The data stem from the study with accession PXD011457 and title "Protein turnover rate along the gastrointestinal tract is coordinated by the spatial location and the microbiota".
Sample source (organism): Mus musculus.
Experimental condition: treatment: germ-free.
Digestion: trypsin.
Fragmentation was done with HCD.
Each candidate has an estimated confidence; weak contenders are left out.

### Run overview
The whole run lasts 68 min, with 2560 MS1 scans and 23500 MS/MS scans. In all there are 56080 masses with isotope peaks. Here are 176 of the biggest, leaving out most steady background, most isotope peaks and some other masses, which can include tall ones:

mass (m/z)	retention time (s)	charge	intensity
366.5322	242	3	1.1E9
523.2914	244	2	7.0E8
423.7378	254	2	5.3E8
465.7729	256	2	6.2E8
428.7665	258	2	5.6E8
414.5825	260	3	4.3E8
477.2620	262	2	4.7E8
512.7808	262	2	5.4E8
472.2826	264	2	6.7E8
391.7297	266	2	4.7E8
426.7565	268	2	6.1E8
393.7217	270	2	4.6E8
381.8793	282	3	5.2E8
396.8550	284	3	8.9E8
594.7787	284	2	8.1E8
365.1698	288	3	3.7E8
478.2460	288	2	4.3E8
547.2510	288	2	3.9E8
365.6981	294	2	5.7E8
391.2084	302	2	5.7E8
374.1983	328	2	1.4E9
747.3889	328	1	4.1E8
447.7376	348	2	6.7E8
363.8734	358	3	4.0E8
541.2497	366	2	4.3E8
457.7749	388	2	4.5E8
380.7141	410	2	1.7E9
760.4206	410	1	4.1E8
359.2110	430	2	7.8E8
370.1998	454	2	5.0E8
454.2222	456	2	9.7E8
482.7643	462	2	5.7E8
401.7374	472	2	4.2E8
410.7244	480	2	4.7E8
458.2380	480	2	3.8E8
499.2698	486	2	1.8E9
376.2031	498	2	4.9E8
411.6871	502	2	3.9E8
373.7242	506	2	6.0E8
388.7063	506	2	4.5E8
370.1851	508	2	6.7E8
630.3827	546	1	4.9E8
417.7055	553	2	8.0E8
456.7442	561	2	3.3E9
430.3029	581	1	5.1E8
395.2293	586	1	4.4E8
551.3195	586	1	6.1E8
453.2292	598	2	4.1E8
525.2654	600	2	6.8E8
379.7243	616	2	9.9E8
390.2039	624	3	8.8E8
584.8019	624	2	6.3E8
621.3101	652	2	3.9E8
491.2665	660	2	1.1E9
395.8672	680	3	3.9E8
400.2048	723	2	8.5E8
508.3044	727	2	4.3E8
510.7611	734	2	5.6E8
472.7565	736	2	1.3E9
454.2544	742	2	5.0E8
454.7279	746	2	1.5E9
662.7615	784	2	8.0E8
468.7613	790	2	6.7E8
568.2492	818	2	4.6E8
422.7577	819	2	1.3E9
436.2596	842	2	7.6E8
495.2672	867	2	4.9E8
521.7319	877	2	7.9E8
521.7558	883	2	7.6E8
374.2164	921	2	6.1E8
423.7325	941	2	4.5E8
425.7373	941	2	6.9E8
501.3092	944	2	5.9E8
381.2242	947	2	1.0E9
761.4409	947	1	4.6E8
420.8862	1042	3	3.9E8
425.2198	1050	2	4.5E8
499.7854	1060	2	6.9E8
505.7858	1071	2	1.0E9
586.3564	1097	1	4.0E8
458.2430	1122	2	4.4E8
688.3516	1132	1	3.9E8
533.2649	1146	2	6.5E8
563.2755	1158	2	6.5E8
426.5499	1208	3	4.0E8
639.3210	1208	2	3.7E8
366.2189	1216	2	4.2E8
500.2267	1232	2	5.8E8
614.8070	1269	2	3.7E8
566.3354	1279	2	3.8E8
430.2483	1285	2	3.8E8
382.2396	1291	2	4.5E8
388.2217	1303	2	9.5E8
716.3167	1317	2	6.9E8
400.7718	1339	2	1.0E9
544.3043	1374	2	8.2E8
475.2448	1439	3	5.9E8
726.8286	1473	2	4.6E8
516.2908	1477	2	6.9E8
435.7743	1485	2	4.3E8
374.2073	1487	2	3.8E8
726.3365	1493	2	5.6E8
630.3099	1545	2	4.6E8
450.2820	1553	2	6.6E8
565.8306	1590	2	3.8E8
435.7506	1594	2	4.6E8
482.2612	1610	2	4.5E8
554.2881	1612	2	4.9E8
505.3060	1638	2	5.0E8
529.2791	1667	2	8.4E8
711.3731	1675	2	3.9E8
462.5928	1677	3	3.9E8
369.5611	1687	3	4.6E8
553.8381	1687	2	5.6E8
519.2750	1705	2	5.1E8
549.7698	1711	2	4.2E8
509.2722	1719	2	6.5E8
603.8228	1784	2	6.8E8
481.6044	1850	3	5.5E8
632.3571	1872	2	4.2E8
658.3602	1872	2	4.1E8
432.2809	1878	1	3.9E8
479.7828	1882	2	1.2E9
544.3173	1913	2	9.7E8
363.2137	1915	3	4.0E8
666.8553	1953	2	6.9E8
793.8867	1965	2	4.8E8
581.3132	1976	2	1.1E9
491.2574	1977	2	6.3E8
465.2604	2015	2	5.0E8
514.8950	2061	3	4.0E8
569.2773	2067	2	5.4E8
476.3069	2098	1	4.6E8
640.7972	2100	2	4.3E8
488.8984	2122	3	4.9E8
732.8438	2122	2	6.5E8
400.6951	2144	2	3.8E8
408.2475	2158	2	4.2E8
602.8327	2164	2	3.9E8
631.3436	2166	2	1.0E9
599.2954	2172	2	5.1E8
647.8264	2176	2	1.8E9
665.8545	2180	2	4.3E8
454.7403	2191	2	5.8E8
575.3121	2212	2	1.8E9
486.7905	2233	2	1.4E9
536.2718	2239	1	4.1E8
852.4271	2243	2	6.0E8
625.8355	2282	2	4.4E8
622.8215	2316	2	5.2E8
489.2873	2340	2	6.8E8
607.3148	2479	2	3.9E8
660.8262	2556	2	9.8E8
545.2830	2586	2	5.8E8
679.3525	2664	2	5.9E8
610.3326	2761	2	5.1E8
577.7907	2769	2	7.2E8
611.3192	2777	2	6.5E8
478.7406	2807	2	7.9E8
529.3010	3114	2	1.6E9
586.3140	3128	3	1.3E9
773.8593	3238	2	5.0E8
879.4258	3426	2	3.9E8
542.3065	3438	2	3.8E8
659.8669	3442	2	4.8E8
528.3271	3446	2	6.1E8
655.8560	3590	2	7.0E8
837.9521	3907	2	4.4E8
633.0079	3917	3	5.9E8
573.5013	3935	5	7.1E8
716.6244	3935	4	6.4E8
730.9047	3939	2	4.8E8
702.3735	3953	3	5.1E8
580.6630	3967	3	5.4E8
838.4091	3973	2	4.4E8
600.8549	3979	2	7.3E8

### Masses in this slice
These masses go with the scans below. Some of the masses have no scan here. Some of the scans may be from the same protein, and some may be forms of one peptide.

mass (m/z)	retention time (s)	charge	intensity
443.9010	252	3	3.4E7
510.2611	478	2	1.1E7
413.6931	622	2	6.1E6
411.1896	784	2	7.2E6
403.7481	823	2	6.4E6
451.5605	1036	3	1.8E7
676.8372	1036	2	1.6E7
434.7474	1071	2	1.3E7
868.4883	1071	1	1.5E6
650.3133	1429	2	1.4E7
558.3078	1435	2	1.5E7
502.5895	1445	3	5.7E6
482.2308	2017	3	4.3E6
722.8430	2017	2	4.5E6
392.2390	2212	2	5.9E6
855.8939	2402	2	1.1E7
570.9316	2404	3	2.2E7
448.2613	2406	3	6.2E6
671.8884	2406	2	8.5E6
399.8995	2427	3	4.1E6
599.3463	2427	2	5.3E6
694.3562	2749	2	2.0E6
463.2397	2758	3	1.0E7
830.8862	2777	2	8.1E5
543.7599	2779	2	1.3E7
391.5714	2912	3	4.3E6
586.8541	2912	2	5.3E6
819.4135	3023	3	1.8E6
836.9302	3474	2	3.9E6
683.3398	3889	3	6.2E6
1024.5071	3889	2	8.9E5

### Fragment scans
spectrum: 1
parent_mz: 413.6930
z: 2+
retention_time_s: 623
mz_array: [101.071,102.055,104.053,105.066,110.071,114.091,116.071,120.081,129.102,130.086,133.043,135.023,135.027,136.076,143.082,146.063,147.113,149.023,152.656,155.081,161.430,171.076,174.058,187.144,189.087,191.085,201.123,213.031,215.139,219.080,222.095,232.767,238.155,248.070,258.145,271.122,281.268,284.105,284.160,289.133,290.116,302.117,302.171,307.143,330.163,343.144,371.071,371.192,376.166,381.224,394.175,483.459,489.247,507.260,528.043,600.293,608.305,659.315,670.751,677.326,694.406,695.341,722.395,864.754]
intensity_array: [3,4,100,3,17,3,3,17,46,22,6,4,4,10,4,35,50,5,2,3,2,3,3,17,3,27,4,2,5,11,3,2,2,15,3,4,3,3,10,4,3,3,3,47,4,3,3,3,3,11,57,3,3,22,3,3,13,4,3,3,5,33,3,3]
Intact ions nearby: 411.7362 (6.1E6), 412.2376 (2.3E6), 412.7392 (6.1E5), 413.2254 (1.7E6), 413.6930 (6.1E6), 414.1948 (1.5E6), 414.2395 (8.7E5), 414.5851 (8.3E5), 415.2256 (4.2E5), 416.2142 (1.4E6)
Candidate: MSTLSC[Carbamidomethyl]K
Probability: 0.99
Source protein: Interleukin-18 (Il18, P70380)
Assigned peaks: imm. M at 104.053, y1-H2O at 129.102, y1-NH3 at 130.086, imm. C(cam) at 133.043, y1 at 147.113, int ST-H2O at 171.076, int TL-CO at 187.144, int ST at 189.087, a2 at 191.085, int LS at 201.123, int TL at 215.139, b2 at 219.080, int SC[Carbamidomethyl] at 248.070, int STL-H2O at 284.160, y2-H2O at 289.133, y2-NH3 at 290.116, b3-H2O at 302.117, int STL at 302.171, y2 at 307.143, y3-H2O at 376.166, y3 at 394.175, y4-H2O at 489.247, y4 at 507.260, y5 at 608.305, y6-H2O at 677.326, y6 at 695.341

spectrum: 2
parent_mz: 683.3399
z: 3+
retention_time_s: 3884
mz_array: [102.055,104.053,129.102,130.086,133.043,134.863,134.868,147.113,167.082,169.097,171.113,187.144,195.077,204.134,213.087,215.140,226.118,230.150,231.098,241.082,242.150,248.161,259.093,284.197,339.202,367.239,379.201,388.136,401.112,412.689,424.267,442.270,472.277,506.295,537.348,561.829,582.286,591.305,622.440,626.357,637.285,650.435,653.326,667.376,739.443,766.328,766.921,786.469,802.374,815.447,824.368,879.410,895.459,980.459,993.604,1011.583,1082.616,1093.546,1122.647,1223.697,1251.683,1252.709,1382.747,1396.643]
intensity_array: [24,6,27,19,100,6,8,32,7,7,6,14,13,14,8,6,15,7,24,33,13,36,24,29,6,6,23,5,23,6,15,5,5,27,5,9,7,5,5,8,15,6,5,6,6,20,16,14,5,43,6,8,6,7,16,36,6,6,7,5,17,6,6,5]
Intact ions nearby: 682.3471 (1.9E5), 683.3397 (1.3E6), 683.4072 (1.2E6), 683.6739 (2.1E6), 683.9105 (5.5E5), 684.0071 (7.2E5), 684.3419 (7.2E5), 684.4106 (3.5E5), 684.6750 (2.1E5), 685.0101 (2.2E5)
Candidate: EEC[Carbamidomethyl]PAVRLITLEEEMTK
Probability: 0.99
Source protein: Protein disulfide-isomerase (P4hb, P09103)
Assigned peaks: a1 at 102.055, imm. M at 104.053, y1-H2O at 129.102, y1-NH3 at 130.086, imm. C(cam) at 133.043, y1 at 147.113, int PA at 169.097, int IT-CO at 187.144, int IT at 215.140, y2-H2O at 230.150, a2 at 231.098, b2-H2O at 241.082, y2 at 248.161, b2 at 259.093, y3 at 379.201, int EEE at 388.136, b3-H2O at 401.112, b7-H2O^2 at 412.689, int PAVR at 424.267, int PAVRL at 537.348, y5 at 637.285, int PAVRLI at 650.435, y6 at 766.328, y13^2 at 766.921, y14^2 at 815.447, b7-H2O at 824.368, y7 at 879.410, y15^2 at 895.459, y8 at 980.459, y9 at 1093.546
Likely interfering peptide: LGIAPQIQDLLGK, charge 2, m/z 683.41; its peaks: b2 at 171.113, y2 at 204.134, b3 at 284.197, y7 at 786.469, y9 at 1011.583, y10 at 1082.616

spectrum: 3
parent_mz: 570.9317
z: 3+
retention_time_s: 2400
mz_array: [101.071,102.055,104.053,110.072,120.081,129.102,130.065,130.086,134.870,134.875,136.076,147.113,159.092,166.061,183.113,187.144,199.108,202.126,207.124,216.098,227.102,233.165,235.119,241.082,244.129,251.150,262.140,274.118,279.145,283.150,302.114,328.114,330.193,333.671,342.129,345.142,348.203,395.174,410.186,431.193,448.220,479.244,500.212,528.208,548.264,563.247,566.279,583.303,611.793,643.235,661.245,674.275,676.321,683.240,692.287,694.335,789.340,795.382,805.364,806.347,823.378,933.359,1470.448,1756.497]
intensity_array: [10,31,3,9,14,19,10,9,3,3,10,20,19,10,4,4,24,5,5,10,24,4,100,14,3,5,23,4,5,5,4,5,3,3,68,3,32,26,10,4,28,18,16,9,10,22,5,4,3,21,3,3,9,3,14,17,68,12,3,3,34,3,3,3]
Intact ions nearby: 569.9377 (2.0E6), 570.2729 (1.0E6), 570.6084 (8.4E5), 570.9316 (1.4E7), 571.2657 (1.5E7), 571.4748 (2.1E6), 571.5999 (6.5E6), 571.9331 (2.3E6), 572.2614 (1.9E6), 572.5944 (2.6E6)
Candidate: PHLMSQEVPEDWDK
Probability: 0.99
Source protein: Protein disulfide-isomerase (P4hb, P09103)
Assigned peaks: imm. Q at 101.071, imm. E at 102.055, imm. M at 104.053, imm. H at 110.072, y1-H2O at 129.102, y1-NH3 at 130.086, y1 at 147.113, imm. W at 159.092, int PE-CO at 199.108, a2 at 207.124, y3-NH3^2 at 216.098, int PE at 227.102, b2 at 235.119, y2-H2O at 244.129, int HL at 251.150, y2 at 262.140, int DW-CO at 274.118, int DW at 302.114, b3-H2O at 330.193, int PED at 342.129, int SQE at 345.142, b3 at 348.203, y6^2 at 395.174, y3-NH3 at 431.193, y3 at 448.220, b4 at 479.244, int PEDW at 528.208, b5-H2O at 548.264, y4 at 563.247, b5 at 566.279, int PEDWD at 643.235, y5-H2O at 674.275, b6-H2O at 676.321, y5 at 692.287, b6 at 694.335, y6 at 789.340, a7 at 795.382, b7-H2O at 805.364, b7-NH3 at 806.347, b7 at 823.378

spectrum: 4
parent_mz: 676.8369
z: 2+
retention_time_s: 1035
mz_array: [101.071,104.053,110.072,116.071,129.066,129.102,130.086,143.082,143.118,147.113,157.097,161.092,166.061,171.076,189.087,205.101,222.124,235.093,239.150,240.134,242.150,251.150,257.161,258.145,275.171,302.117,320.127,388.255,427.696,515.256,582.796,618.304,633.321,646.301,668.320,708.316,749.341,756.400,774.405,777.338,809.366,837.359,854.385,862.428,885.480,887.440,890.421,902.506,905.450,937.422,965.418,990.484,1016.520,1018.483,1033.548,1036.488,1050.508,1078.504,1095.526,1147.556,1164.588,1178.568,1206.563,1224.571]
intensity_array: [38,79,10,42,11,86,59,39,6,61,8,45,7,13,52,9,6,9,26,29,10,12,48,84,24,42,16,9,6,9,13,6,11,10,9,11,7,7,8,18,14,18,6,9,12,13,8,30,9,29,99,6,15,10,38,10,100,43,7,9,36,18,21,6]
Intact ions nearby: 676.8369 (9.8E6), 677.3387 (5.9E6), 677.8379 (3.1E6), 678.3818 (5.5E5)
Candidate: STMMTREQIQK
Probability: 0.99
Source protein: Unconventional myosin-VI (Myo6, Q64331)
Assigned peaks: imm. Q at 101.071, imm. M at 104.053, y1-H2O at 129.102, y1-NH3 at 130.086, y1 at 147.113, a2 at 161.092, b2-H2O at 171.076, b2 at 189.087, int QI at 242.150, y2-H2O at 257.161, y2-NH3 at 258.145, y2 at 275.171, b3-H2O at 302.117, b3 at 320.127, y3 at 388.255, int TREQ at 515.256, y9^2 at 582.796, y10^2 at 633.321, p-NH3^2 at 668.320, b6 at 708.316, a7 at 809.366, b7 at 837.359, y7-NH3 at 885.480, y7 at 902.506, a8 at 937.422, b8 at 965.418, y8-NH3 at 1016.520, y8 at 1033.548, a9 at 1050.508, b9 at 1078.504, y9-NH3 at 1147.556, y9 at 1164.588, a10 at 1178.568, b10 at 1206.563

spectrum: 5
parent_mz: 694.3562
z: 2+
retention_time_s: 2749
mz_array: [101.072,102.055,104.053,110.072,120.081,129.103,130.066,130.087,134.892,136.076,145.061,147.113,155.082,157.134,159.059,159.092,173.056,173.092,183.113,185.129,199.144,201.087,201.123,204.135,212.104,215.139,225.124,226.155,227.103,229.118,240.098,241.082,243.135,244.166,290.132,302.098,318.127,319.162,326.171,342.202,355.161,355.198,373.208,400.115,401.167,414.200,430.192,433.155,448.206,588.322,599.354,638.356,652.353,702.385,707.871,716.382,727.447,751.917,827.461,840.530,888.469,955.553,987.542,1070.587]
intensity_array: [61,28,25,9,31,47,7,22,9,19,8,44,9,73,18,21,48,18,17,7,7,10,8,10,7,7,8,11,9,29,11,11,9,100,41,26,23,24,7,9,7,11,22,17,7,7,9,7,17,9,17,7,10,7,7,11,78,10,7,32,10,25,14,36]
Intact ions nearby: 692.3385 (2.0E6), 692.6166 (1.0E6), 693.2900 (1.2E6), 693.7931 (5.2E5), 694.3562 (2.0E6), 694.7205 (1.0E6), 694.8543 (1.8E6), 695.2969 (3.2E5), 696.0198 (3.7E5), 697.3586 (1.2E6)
Candidate: MWDDLPEVVRK
Probability: 0.99
Source protein: D-beta-hydroxybutyrate dehydrogenase, mitochondrial (Bdh1, Q80XN0)
Assigned peaks: imm. E at 102.055, imm. M at 104.053, y1-H2O at 129.103, y1-NH3 at 130.087, y1 at 147.113, imm. W at 159.092, a2 at 290.132, b2 at 318.127, int DLP at 326.171, b3 at 433.155, y6 at 727.447, y7 at 840.530, y8 at 955.553, y9 at 1070.587

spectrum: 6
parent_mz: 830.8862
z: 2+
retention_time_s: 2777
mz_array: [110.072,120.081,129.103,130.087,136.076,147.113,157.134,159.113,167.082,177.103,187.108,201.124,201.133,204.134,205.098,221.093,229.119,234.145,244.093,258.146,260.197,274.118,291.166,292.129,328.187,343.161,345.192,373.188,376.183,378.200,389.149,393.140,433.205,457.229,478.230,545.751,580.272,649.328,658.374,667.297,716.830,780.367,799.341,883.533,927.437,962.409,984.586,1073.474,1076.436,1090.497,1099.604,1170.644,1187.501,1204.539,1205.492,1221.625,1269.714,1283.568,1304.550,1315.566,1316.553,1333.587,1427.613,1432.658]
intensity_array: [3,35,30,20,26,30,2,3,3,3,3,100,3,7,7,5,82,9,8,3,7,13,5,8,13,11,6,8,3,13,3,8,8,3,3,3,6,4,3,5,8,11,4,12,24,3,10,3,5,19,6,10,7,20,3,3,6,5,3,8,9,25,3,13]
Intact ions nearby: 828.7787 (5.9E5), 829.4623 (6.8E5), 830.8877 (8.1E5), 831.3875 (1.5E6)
Candidate: DIVENYFMRDSGSK
Probability: 0.99
Source protein: Transcription intermediary factor 1-beta (Trim28, Q62318)
Assigned peaks: imm. F at 120.081, y1-H2O at 129.103, y1-NH3 at 130.087, imm. Y at 136.076, y1 at 147.113, a2 at 201.124, b2 at 229.119, y2 at 234.145, int EN at 244.093, y3 at 291.166, b3 at 328.187, int VEN at 343.161, y4 at 378.200, b4 at 457.229, y9^2 at 545.751, y6 at 649.328, y11^2 at 667.297, y12^2 at 716.830, y7 at 780.367, y8 at 927.437, y9-NH3 at 1073.474, y9 at 1090.497, y10 at 1204.539, b10 at 1283.568, y11-H2O at 1315.566, y11-NH3 at 1316.553, y11 at 1333.587, b12 at 1427.613, y12 at 1432.658

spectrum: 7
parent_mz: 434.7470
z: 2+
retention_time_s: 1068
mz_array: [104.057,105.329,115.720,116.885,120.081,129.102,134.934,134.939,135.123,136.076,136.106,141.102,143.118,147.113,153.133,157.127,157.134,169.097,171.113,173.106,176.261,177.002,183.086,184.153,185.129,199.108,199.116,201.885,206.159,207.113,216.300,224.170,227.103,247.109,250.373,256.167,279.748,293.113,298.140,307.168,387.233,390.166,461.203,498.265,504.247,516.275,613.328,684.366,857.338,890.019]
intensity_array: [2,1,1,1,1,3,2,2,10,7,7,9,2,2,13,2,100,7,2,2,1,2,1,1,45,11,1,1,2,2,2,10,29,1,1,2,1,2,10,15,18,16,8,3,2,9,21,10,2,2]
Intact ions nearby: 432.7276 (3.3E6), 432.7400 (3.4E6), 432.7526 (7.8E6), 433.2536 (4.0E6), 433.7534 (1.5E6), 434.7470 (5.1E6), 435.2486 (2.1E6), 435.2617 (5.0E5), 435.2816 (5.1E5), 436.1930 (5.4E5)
Candidate: ALAPEYAK[Label:13C(6)]
Probability: 0.99
Source protein: Protein disulfide-isomerase (P4hb, P09103)
Assigned peaks: y1-H2O at 135.123, imm. Y at 136.076, y1-NH3 at 136.106, int AP-CO at 141.102, y1 at 153.133, a2 at 157.134, int AP at 169.097, b2 at 185.129, int PE-CO at 199.108, y2-H2O at 206.159, y2 at 224.170, int PE at 227.103, b3 at 256.167, int EY at 293.113, int APE at 298.140, y5^2 at 307.168, y3 at 387.233, int PEY at 390.166, int APEY at 461.203, y4-H2O at 498.265, y4 at 516.275, y5 at 613.328, y6 at 684.366

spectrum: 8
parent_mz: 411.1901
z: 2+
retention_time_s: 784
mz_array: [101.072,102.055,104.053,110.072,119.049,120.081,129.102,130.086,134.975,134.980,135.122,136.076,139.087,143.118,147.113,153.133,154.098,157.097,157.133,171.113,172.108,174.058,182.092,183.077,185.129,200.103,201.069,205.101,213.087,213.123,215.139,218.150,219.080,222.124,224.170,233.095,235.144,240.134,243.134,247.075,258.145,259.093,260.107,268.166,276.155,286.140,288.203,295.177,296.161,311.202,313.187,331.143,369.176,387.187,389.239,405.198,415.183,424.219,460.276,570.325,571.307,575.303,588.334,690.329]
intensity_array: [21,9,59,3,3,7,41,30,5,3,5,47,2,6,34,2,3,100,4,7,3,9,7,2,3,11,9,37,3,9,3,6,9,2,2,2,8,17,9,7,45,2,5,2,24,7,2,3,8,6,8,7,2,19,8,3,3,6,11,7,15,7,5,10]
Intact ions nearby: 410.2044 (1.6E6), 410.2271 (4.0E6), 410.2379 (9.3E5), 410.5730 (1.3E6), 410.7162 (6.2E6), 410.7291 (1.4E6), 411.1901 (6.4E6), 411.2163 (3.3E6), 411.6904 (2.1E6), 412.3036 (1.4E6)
Candidate: MDGIEEK
Probability: 0.98
Source protein: FAS-associated death domain protein (Fadd, Q61160)
Assigned peaks: imm. E at 102.055, imm. M at 104.053, y1-H2O at 129.102, y1-NH3 at 130.086, y1 at 147.113, a2 at 219.080, b2 at 247.075, y2-H2O at 258.145, y2 at 276.155, int DGI at 286.140, y3-H2O at 387.187, y3 at 405.198, int DGIE at 415.183, y5 at 575.303, y6 at 690.329

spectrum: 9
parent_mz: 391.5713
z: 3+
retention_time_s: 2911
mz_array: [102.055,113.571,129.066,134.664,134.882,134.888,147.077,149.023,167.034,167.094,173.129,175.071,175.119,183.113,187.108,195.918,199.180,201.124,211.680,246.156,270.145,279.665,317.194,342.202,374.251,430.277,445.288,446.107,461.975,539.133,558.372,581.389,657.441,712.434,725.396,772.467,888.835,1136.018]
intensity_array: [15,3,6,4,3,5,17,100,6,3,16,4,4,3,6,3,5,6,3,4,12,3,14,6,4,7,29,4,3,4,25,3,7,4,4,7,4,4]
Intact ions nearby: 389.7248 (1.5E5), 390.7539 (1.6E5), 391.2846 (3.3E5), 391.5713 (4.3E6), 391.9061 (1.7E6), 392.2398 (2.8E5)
Candidate: SSLLDVLAARK
Probability: 0.99
Source protein: Broad substrate specificity ATP-binding cassette transporter ABCG2 (Abcg2, Q7TMS5)
Assigned peaks: a2 at 147.077, b2 at 175.071, b3-H2O at 270.145, int LLD at 342.202, y3 at 374.251, y4 at 445.288, y5 at 558.372, y6 at 657.441, y7 at 772.467

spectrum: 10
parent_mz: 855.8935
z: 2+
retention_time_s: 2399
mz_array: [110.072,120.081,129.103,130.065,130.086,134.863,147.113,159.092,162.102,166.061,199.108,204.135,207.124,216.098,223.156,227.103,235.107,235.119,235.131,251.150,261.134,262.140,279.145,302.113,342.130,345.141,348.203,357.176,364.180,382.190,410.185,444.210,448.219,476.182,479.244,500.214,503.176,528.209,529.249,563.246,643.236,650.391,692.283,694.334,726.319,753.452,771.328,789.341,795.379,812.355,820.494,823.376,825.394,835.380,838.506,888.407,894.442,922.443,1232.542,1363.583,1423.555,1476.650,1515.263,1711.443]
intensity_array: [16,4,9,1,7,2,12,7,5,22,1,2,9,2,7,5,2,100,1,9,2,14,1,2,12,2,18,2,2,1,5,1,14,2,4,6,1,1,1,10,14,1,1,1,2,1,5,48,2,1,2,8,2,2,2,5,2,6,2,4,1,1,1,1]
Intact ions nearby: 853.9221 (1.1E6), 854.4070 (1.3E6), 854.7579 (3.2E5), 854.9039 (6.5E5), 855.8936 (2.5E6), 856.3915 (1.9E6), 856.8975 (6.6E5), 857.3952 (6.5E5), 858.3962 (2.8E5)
The same neutral mass as scan 3, in a different charge state and at about the same time. Shared peaks include scan 3's b6, b7, y1, y2, y3, y4, y5 and y6.
Candidate: PHLMSQEVPEDWDK
Probability: 0.99
Source protein: Protein disulfide-isomerase (P4hb, P09103)
Assigned peaks: imm. H at 110.072, y1-H2O at 129.103, y1-NH3 at 130.086, y1 at 147.113, imm. W at 159.092, int PE-CO at 199.108, a2 at 207.124, int SQ at 216.098, int HL-CO at 223.156, int PE at 227.103, b2 at 235.119, int HL at 251.150, y2 at 262.140, int DW at 302.113, int PED at 342.130, int SQE at 345.141, b3 at 348.203, int QEV at 357.176, int HLM at 382.190, int SQEV at 444.210, y3 at 448.219, int MSQE at 476.182, b4 at 479.244, int PEDW at 528.209, y4 at 563.246, int PEDWD at 643.236, y5 at 692.283, b6 at 694.334, y6-H2O at 771.328, y6 at 789.341, a7 at 795.379, b7 at 823.376, y7 at 888.407, b8 at 922.443, y10 at 1232.542, y11 at 1363.583

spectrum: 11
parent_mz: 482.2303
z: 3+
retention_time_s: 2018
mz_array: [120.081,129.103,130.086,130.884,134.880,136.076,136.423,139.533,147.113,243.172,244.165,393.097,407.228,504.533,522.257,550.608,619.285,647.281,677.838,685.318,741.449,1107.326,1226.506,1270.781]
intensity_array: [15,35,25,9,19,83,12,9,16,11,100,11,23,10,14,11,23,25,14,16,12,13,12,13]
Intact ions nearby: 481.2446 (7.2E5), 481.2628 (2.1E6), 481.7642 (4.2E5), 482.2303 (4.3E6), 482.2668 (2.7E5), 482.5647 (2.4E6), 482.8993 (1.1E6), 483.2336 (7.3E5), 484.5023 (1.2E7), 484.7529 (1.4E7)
Candidate: ERMTELYDYPK
Probability: 0.99
Source protein: Prolyl endopeptidase (Prep, Q9QUR6)
Assigned peaks: y1-H2O at 129.103, y1-NH3 at 130.086, imm. Y at 136.076, y1 at 147.113, y2 at 244.165, y3 at 407.228, y4 at 522.257, a5 at 619.285, b5 at 647.281, y5 at 685.318

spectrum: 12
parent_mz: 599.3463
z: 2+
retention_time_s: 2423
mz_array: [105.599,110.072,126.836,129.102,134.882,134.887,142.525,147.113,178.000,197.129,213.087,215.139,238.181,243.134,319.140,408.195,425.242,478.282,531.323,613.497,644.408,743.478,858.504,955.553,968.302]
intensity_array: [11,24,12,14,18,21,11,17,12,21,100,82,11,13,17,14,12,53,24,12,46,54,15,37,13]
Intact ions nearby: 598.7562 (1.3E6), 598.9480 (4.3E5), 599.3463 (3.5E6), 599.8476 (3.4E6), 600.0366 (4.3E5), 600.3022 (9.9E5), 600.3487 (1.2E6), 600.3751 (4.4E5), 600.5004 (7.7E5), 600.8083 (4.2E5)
Candidate: ELPDVLERVK
Probability: 0.99
Source protein: Prolyl endopeptidase (Prep, Q9QUR6)
Assigned peaks: y1-H2O at 129.102, y1 at 147.113, int PD at 213.087, a2 at 215.139, b2 at 243.134, int LPDV at 425.242, y8^2 at 478.282, y4 at 531.323, y5 at 644.408, y6 at 743.478, y7 at 858.504, y8 at 955.553

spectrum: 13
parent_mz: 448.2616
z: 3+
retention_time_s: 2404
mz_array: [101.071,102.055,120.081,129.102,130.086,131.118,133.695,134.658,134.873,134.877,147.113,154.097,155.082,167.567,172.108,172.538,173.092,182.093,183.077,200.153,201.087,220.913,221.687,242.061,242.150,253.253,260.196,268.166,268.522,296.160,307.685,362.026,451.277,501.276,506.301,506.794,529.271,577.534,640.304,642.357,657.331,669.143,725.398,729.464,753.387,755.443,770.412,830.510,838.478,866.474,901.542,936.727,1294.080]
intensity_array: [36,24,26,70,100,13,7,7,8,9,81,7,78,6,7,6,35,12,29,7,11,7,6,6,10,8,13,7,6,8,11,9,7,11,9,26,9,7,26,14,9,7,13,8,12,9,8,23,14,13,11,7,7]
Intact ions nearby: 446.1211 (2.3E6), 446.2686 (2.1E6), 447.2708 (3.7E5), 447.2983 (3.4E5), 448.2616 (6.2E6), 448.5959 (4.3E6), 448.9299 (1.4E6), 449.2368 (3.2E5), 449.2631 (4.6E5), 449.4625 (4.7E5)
Candidate: EAIQATARELLK
Probability: 0.99
Source protein: Aspartyl aminopeptidase (Dnpep, Q9Z2W0)
Assigned peaks: imm. Q at 101.071, a1 at 102.055, y1-H2O at 129.102, y1-NH3 at 130.086, y1 at 147.113, a2 at 173.092, b2-H2O at 183.077, b2 at 201.087, int IQ at 242.150, y2 at 260.196, b3-H2O at 296.160, y8^2 at 451.277, y9-H2O^2 at 506.301, y9-NH3^2 at 506.794, y6 at 729.464, y7 at 830.510, y8 at 901.542

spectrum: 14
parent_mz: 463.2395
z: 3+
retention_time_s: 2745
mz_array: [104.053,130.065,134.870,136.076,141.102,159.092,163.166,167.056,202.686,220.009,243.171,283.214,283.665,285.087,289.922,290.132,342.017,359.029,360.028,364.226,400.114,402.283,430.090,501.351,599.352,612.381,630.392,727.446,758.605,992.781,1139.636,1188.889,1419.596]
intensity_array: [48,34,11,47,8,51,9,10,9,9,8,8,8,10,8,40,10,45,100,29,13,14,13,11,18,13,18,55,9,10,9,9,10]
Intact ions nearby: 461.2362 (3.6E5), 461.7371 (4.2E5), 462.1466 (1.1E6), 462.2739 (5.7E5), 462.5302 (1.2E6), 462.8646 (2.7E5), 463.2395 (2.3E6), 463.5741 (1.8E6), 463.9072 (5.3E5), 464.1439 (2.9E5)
Candidate: MWDDLPEVVRK
Probability: 0.90
Source protein: D-beta-hydroxybutyrate dehydrogenase, mitochondrial (Bdh1, Q80XN0)
Assigned peaks: imm. M at 104.053, imm. W at 159.092, a2 at 290.132, y6^2 at 364.226, y3 at 402.283, y4 at 501.351, y5-H2O at 612.381, y5 at 630.392, y6 at 727.446

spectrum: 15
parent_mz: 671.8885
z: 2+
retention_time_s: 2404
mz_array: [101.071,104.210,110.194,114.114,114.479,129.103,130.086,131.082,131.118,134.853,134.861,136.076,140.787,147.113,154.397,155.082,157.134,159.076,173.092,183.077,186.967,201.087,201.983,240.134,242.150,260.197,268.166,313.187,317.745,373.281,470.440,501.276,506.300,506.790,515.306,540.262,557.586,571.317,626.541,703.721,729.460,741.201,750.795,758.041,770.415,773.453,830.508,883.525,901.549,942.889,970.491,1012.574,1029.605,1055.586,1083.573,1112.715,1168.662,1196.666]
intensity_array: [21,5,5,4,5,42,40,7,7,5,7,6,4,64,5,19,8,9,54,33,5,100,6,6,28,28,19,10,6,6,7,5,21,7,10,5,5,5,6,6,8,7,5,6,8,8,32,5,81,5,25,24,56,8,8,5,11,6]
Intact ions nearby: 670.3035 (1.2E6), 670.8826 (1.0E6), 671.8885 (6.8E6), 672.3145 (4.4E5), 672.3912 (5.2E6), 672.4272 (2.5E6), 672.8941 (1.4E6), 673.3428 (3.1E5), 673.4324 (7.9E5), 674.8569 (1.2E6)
Same neutral mass as scan 13, in a different charge state and at about the same time. Shared peaks include that scan's b2, y1, y2, y6, y7 and y8.
Candidate: EAIQATARELLK
Probability: 0.98
Source protein: Aspartyl aminopeptidase (Dnpep, Q9Z2W0)
Assigned peaks: imm. Q at 101.071, y1-H2O at 129.103, y1-NH3 at 130.086, y1 at 147.113, a2 at 173.092, b2-H2O at 183.077, b2 at 201.087, int IQ at 242.150, y2 at 260.197, int AIQ at 313.187, y3 at 373.281, y9-H2O^2 at 506.300, y9-NH3^2 at 506.790, y9^2 at 515.306, y6 at 729.460, y7 at 830.508, y8 at 901.549, b9 at 970.491, y9-NH3 at 1012.574, y9 at 1029.605, a10 at 1055.586, b10 at 1083.573, a11 at 1168.662, b11 at 1196.666

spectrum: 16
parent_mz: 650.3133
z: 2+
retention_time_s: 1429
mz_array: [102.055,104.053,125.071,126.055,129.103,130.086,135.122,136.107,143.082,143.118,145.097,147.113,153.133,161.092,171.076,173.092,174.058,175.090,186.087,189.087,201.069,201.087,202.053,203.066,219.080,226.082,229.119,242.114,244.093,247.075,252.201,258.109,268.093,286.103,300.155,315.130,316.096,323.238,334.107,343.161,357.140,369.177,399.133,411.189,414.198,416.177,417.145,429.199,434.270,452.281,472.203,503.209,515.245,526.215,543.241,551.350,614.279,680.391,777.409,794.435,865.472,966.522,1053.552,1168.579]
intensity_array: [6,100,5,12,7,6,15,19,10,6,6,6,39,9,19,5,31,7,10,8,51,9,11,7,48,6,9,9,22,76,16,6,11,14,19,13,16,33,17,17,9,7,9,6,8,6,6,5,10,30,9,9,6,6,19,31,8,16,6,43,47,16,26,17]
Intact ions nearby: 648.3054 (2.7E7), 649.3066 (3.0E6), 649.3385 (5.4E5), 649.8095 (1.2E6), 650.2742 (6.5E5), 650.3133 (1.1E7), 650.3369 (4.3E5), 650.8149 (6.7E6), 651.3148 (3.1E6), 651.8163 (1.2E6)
Candidate: MDSTANEVEAVK[Label:13C(6)]
Probability: 0.99
Source protein: Protein disulfide-isomerase (P4hb, P09103)
Assigned peaks: imm. E at 102.055, imm. M at 104.053, y1-H2O at 135.122, y1-NH3 at 136.107, int TA-CO at 145.097, y1 at 153.133, int ST-CO at 161.092, int ST-H2O at 171.076, int TA at 173.092, int AN at 186.087, int ST at 189.087, int EA at 201.087, int DS at 203.066, a2 at 219.080, int NE-H2O at 226.082, int EV at 229.119, int NE at 244.093, b2 at 247.075, y2 at 252.201, int VEA at 300.155, int ANE at 315.130, b3-H2O at 316.096, y3 at 323.238, b3 at 334.107, int NEV at 343.161, int ANEV at 414.198, int TANE at 416.177, b4-H2O at 417.145, int EVEA at 429.199, y4-H2O at 434.270, y4 at 452.281, int NEVE at 472.203, y5 at 551.350, y6 at 680.391, y7-NH3 at 777.409, y7 at 794.435, y8 at 865.472, y9 at 966.522, y10 at 1053.552, y11 at 1168.579

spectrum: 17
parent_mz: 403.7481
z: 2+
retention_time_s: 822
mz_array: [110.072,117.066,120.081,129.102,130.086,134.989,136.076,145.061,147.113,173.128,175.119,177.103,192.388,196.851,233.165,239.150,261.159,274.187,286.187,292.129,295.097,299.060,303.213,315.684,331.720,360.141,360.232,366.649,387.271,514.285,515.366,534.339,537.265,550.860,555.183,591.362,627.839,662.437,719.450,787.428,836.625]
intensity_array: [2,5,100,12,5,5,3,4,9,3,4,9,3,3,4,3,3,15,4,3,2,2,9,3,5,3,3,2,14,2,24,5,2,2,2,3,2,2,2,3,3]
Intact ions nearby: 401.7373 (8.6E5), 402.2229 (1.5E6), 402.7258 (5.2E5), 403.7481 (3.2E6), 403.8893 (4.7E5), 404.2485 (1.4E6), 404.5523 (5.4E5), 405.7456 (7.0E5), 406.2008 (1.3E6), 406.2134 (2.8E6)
Candidate: SGFLVRK
Probability: 0.98
Source protein: Broad substrate specificity ATP-binding cassette transporter ABCG2 (Abcg2, Q7TMS5)
Assigned peaks: a2 at 117.066, imm. F at 120.081, y1-H2O at 129.102, y1-NH3 at 130.086, b2 at 145.061, y1 at 147.113, int FL-CO at 233.165, int FL at 261.159, y2-NH3 at 286.187, b3 at 292.129, y2 at 303.213, y5^2 at 331.720, y6^2 at 360.232, y4 at 515.366, y5 at 662.437, y6 at 719.450

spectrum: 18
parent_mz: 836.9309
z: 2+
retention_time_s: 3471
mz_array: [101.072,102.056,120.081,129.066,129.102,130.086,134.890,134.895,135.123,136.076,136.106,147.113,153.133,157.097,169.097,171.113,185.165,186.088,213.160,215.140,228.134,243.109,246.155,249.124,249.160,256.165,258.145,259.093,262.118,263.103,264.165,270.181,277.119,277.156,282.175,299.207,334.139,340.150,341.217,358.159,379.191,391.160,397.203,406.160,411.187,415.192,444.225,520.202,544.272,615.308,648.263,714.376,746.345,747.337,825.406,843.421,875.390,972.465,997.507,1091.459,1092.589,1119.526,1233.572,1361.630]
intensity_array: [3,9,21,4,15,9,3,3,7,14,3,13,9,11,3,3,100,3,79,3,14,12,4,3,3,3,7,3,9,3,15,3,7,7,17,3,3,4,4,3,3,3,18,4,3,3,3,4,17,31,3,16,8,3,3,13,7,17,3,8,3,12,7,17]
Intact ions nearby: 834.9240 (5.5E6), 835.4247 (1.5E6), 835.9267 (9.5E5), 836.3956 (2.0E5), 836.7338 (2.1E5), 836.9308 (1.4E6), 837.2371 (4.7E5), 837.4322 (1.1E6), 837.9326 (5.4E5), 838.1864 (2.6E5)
Candidate: VLVGANFEEVAFDEK[Label:13C(6)]
Probability: 0.99
Source protein: Protein disulfide-isomerase (P4hb, P09103)
Assigned peaks: int GA-CO at 101.072, imm. E at 102.056, imm. F at 120.081, int GA at 129.066, int VG-CO at 129.102, y1-H2O at 135.123, y1-NH3 at 136.106, y1 at 153.133, int VG at 157.097, int VA at 171.113, a2 at 185.165, int AN at 186.088, b2 at 213.160, int VGA at 228.134, int GAN at 243.109, int FE-CO at 249.124, int EE at 259.093, int NF at 262.118, int FD at 263.103, y2-H2O at 264.165, int LVG at 270.181, int FE at 277.119, y2 at 282.175, int AFD at 334.139, int EEV-H2O at 340.150, int LVGA at 341.217, int EEV at 358.159, y3-H2O at 379.191, int NFE at 391.160, y3 at 397.203, int FEE at 406.160, int NFEE at 520.202, y4 at 544.272, y5 at 615.308, y6 at 714.376, y7-H2O at 825.406, y7 at 843.421, y8 at 972.465, y9 at 1119.526, y10 at 1233.572, y12 at 1361.630

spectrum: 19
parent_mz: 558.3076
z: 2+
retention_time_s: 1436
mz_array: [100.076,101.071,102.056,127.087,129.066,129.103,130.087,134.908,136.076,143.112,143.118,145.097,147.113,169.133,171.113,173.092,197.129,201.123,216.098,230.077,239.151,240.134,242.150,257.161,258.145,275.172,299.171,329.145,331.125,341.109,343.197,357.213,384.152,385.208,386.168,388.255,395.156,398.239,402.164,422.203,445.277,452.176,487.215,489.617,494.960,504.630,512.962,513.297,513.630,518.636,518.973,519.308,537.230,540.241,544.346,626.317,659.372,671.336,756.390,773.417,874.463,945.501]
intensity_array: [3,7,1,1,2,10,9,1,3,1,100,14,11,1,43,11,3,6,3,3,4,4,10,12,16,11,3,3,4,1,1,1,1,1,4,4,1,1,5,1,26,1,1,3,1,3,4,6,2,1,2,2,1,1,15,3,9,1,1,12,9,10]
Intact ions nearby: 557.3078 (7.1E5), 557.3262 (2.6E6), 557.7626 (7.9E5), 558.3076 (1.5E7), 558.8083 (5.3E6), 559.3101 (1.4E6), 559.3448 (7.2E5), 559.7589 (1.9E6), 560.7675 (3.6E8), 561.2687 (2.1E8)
Candidate: GIATNDVGIQK
Probability: 0.99
Source protein: Electron transfer flavoprotein-ubiquinone oxidoreductase, mitochondrial (Etfdh, Q921G7)
Assigned peaks: imm. Q at 101.071, y1-H2O at 129.103, y1-NH3 at 130.087, a2 at 143.118, int AT-CO at 145.097, y1 at 147.113, b2 at 171.113, int AT at 173.092, int TN at 216.098, int ND at 230.077, b3 at 242.150, y2-H2O at 257.161, y2-NH3 at 258.145, y2 at 275.172, int GIQ at 299.171, int NDV at 329.145, int TND at 331.125, b4 at 343.197, int DVGI at 385.208, int NDVG at 386.168, y3 at 388.255, int VGIQ at 398.239, int ATND at 402.164, y4 at 445.277, y5 at 544.346, y6 at 659.372, b7 at 671.336, y7-NH3 at 756.390, y7 at 773.417, y8 at 874.463, y9 at 945.501

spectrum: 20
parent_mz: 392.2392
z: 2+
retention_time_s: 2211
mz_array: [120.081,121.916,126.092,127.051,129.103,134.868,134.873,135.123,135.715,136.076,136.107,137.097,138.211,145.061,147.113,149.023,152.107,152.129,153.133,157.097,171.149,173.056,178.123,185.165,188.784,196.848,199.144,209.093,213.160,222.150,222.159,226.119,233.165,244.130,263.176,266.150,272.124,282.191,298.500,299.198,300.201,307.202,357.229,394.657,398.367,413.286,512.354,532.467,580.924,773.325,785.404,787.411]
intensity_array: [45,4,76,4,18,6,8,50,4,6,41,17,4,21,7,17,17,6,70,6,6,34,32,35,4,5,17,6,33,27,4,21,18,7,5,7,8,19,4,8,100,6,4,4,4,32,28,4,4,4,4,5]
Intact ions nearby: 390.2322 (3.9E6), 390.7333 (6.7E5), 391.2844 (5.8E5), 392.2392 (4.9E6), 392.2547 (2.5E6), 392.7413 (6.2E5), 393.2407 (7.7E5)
Candidate: DGVVLFK[Label:13C(6)]
Probability: 0.99
Source protein: Protein disulfide-isomerase (P4hb, P09103)
Assigned peaks: imm. F at 120.081, int GV-CO at 129.103, y1-H2O at 135.123, y1-NH3 at 136.107, a2 at 145.061, y1 at 153.133, int GV at 157.097, int VV-CO at 171.149, b2 at 173.056, int VL-CO at 185.165, int VV at 199.144, int VL at 213.160, a3 at 244.130, b3 at 272.124, y2-H2O at 282.191, y2 at 300.201, y3 at 413.286, y4 at 512.354

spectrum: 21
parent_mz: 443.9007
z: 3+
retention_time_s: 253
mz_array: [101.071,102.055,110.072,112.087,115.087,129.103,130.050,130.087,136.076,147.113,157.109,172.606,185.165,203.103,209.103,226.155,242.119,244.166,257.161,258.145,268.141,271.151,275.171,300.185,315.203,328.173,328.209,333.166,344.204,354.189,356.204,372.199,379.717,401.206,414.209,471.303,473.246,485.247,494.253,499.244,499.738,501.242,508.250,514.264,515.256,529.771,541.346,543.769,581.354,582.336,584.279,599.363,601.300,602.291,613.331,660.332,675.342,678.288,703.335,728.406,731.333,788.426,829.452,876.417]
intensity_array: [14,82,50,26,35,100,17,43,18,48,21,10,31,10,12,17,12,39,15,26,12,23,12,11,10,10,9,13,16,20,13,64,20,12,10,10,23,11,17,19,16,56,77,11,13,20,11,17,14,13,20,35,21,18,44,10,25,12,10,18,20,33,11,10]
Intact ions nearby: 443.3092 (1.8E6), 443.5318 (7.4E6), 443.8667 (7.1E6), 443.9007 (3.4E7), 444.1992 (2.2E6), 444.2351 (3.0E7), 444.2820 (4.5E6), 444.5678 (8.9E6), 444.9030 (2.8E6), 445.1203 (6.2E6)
Candidate: RNTETEQRAPK
Probability: 0.99
Source protein: Unconventional myosin-VI (Myo6, Q64331)
Assigned peaks: imm. Q at 101.071, imm. E at 102.055, imm. R-NH3 at 112.087, y1-H2O at 129.103, y1-NH3 at 130.087, y1 at 147.113, y2-H2O at 226.155, b4-H2O^2 at 242.119, y2 at 244.166, b2 at 271.151, y5^2 at 300.185, y3 at 315.203, a3 at 344.204, b3-H2O at 354.189, int QRA at 356.204, b3 at 372.199, int EQR at 414.209, y4 at 471.303, a4 at 473.246, int EQRA at 485.247, b8-H2O^2 at 499.244, b8-NH3^2 at 499.738, b4 at 501.242, b8^2 at 508.250, int TEQR at 515.256, b9^2 at 543.769, y5-NH3 at 582.336, b5-H2O at 584.279, y5 at 599.363, b5 at 602.291, a6 at 703.335, y6 at 728.406, b6 at 731.333, y7 at 829.452

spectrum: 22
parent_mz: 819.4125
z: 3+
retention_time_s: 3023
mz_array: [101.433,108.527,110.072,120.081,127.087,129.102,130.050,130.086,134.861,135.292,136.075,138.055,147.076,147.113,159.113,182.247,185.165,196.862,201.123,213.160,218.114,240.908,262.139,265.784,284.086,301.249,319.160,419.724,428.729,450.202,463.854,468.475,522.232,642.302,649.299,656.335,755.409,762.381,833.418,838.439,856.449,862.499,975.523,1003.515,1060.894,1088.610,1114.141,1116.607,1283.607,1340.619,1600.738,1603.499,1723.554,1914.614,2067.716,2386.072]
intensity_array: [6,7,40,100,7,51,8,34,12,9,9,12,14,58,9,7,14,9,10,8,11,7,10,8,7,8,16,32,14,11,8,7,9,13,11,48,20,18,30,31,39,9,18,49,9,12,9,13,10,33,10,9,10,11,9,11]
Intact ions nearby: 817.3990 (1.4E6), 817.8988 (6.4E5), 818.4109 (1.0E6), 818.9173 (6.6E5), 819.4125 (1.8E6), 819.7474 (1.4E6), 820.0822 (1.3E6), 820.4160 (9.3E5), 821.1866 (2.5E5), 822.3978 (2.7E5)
Candidate: RLAAEDVTFIGPDTHAIQAMGDK
Probability: 0.99
Source protein: Propionyl-CoA carboxylase alpha chain, mitochondrial (Pcca, Q91ZA3)
Assigned peaks: imm. H at 110.072, imm. F at 120.081, b2-NH3^2 at 127.087, y1-H2O at 129.102, y1-NH3 at 130.086, y1 at 147.113, int VT at 201.123, y2 at 262.139, y3 at 319.160, b8-H2O^2 at 419.724, b8^2 at 428.729, y4 at 450.202, int PDTHA at 522.232, y12^2 at 642.302, y6 at 649.299, b6 at 656.335, b7 at 755.409, y7 at 762.381, y8 at 833.418, b8-H2O at 838.439, b8 at 856.449, a9 at 975.523, b9 at 1003.515, a10 at 1088.610, b10 at 1116.607, y12 at 1283.607, y13 at 1340.619

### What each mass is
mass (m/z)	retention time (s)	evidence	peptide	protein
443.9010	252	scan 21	RNTETEQRAPK	Myo6
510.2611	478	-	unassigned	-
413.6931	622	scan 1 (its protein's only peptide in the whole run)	MSTLSC[Carbamidomethyl]K	Il18 (rests on one peptide)
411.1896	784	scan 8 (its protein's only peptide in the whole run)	MDGIEEK	Fadd (rests on one peptide)
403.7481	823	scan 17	SGFLVRK	Abcg2
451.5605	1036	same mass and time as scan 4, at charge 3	STMMTREQIQK	Myo6
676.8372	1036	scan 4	STMMTREQIQK	Myo6
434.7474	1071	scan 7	ALAPEYAK[Label:13C(6)]	P4hb
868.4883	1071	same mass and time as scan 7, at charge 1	ALAPEYAK[Label:13C(6)]	P4hb
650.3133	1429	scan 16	MDSTANEVEAVK[Label:13C(6)]	P4hb
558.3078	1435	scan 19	GIATNDVGIQK	Etfdh
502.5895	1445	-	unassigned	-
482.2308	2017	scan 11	ERMTELYDYPK	Prep
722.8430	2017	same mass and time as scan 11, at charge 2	ERMTELYDYPK	Prep
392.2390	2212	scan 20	DGVVLFK[Label:13C(6)]	P4hb
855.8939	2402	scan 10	PHLMSQEVPEDWDK	P4hb
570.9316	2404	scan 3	PHLMSQEVPEDWDK	P4hb
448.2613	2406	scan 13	EAIQATARELLK	Dnpep
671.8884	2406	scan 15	EAIQATARELLK	Dnpep
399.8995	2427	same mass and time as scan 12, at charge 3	ELPDVLERVK	Prep
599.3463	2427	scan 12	ELPDVLERVK	Prep
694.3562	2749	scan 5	MWDDLPEVVRK	Bdh1
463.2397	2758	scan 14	MWDDLPEVVRK	Bdh1
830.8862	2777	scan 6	DIVENYFMRDSGSK	Trim28
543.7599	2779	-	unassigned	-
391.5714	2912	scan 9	SSLLDVLAARK	Abcg2
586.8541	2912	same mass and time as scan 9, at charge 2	SSLLDVLAARK	Abcg2
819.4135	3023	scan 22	RLAAEDVTFIGPDTHAIQAMGDK	Pcca
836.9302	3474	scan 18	VLVGANFEEVAFDEK[Label:13C(6)]	P4hb
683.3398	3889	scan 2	EEC[Carbamidomethyl]PAVRLITLEEEMTK	P4hb
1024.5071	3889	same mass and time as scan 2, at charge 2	EEC[Carbamidomethyl]PAVRLITLEEEMTK	P4hb

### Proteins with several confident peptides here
- Scans 2, 3, 7, 10, 16, 18 and 20: 6 peptides of Protein disulfide-isomerase (P4hb, P09103). These scans cover residues 60-67, 203-209, 312-328, 355-368, 373-387 and 427-438 of its 509 residues.
- Scans 4 and 21: 2 peptides of Unconventional myosin-VI (Myo6, Q64331). These scans cover residues 887-897 and 1099-1109 of its 1262 residues.
- Scans 9 and 17: 2 peptides of Broad substrate specificity ATP-binding cassette transporter ABCG2 (Abcg2, Q7TMS5). These scans cover residues 50-56 and 86-96 of its 657 residues.
- Scans 11 and 12: 2 peptides of Prolyl endopeptidase (Prep, Q9QUR6). These scans cover residues 65-75 and 163-172 of its 710 residues.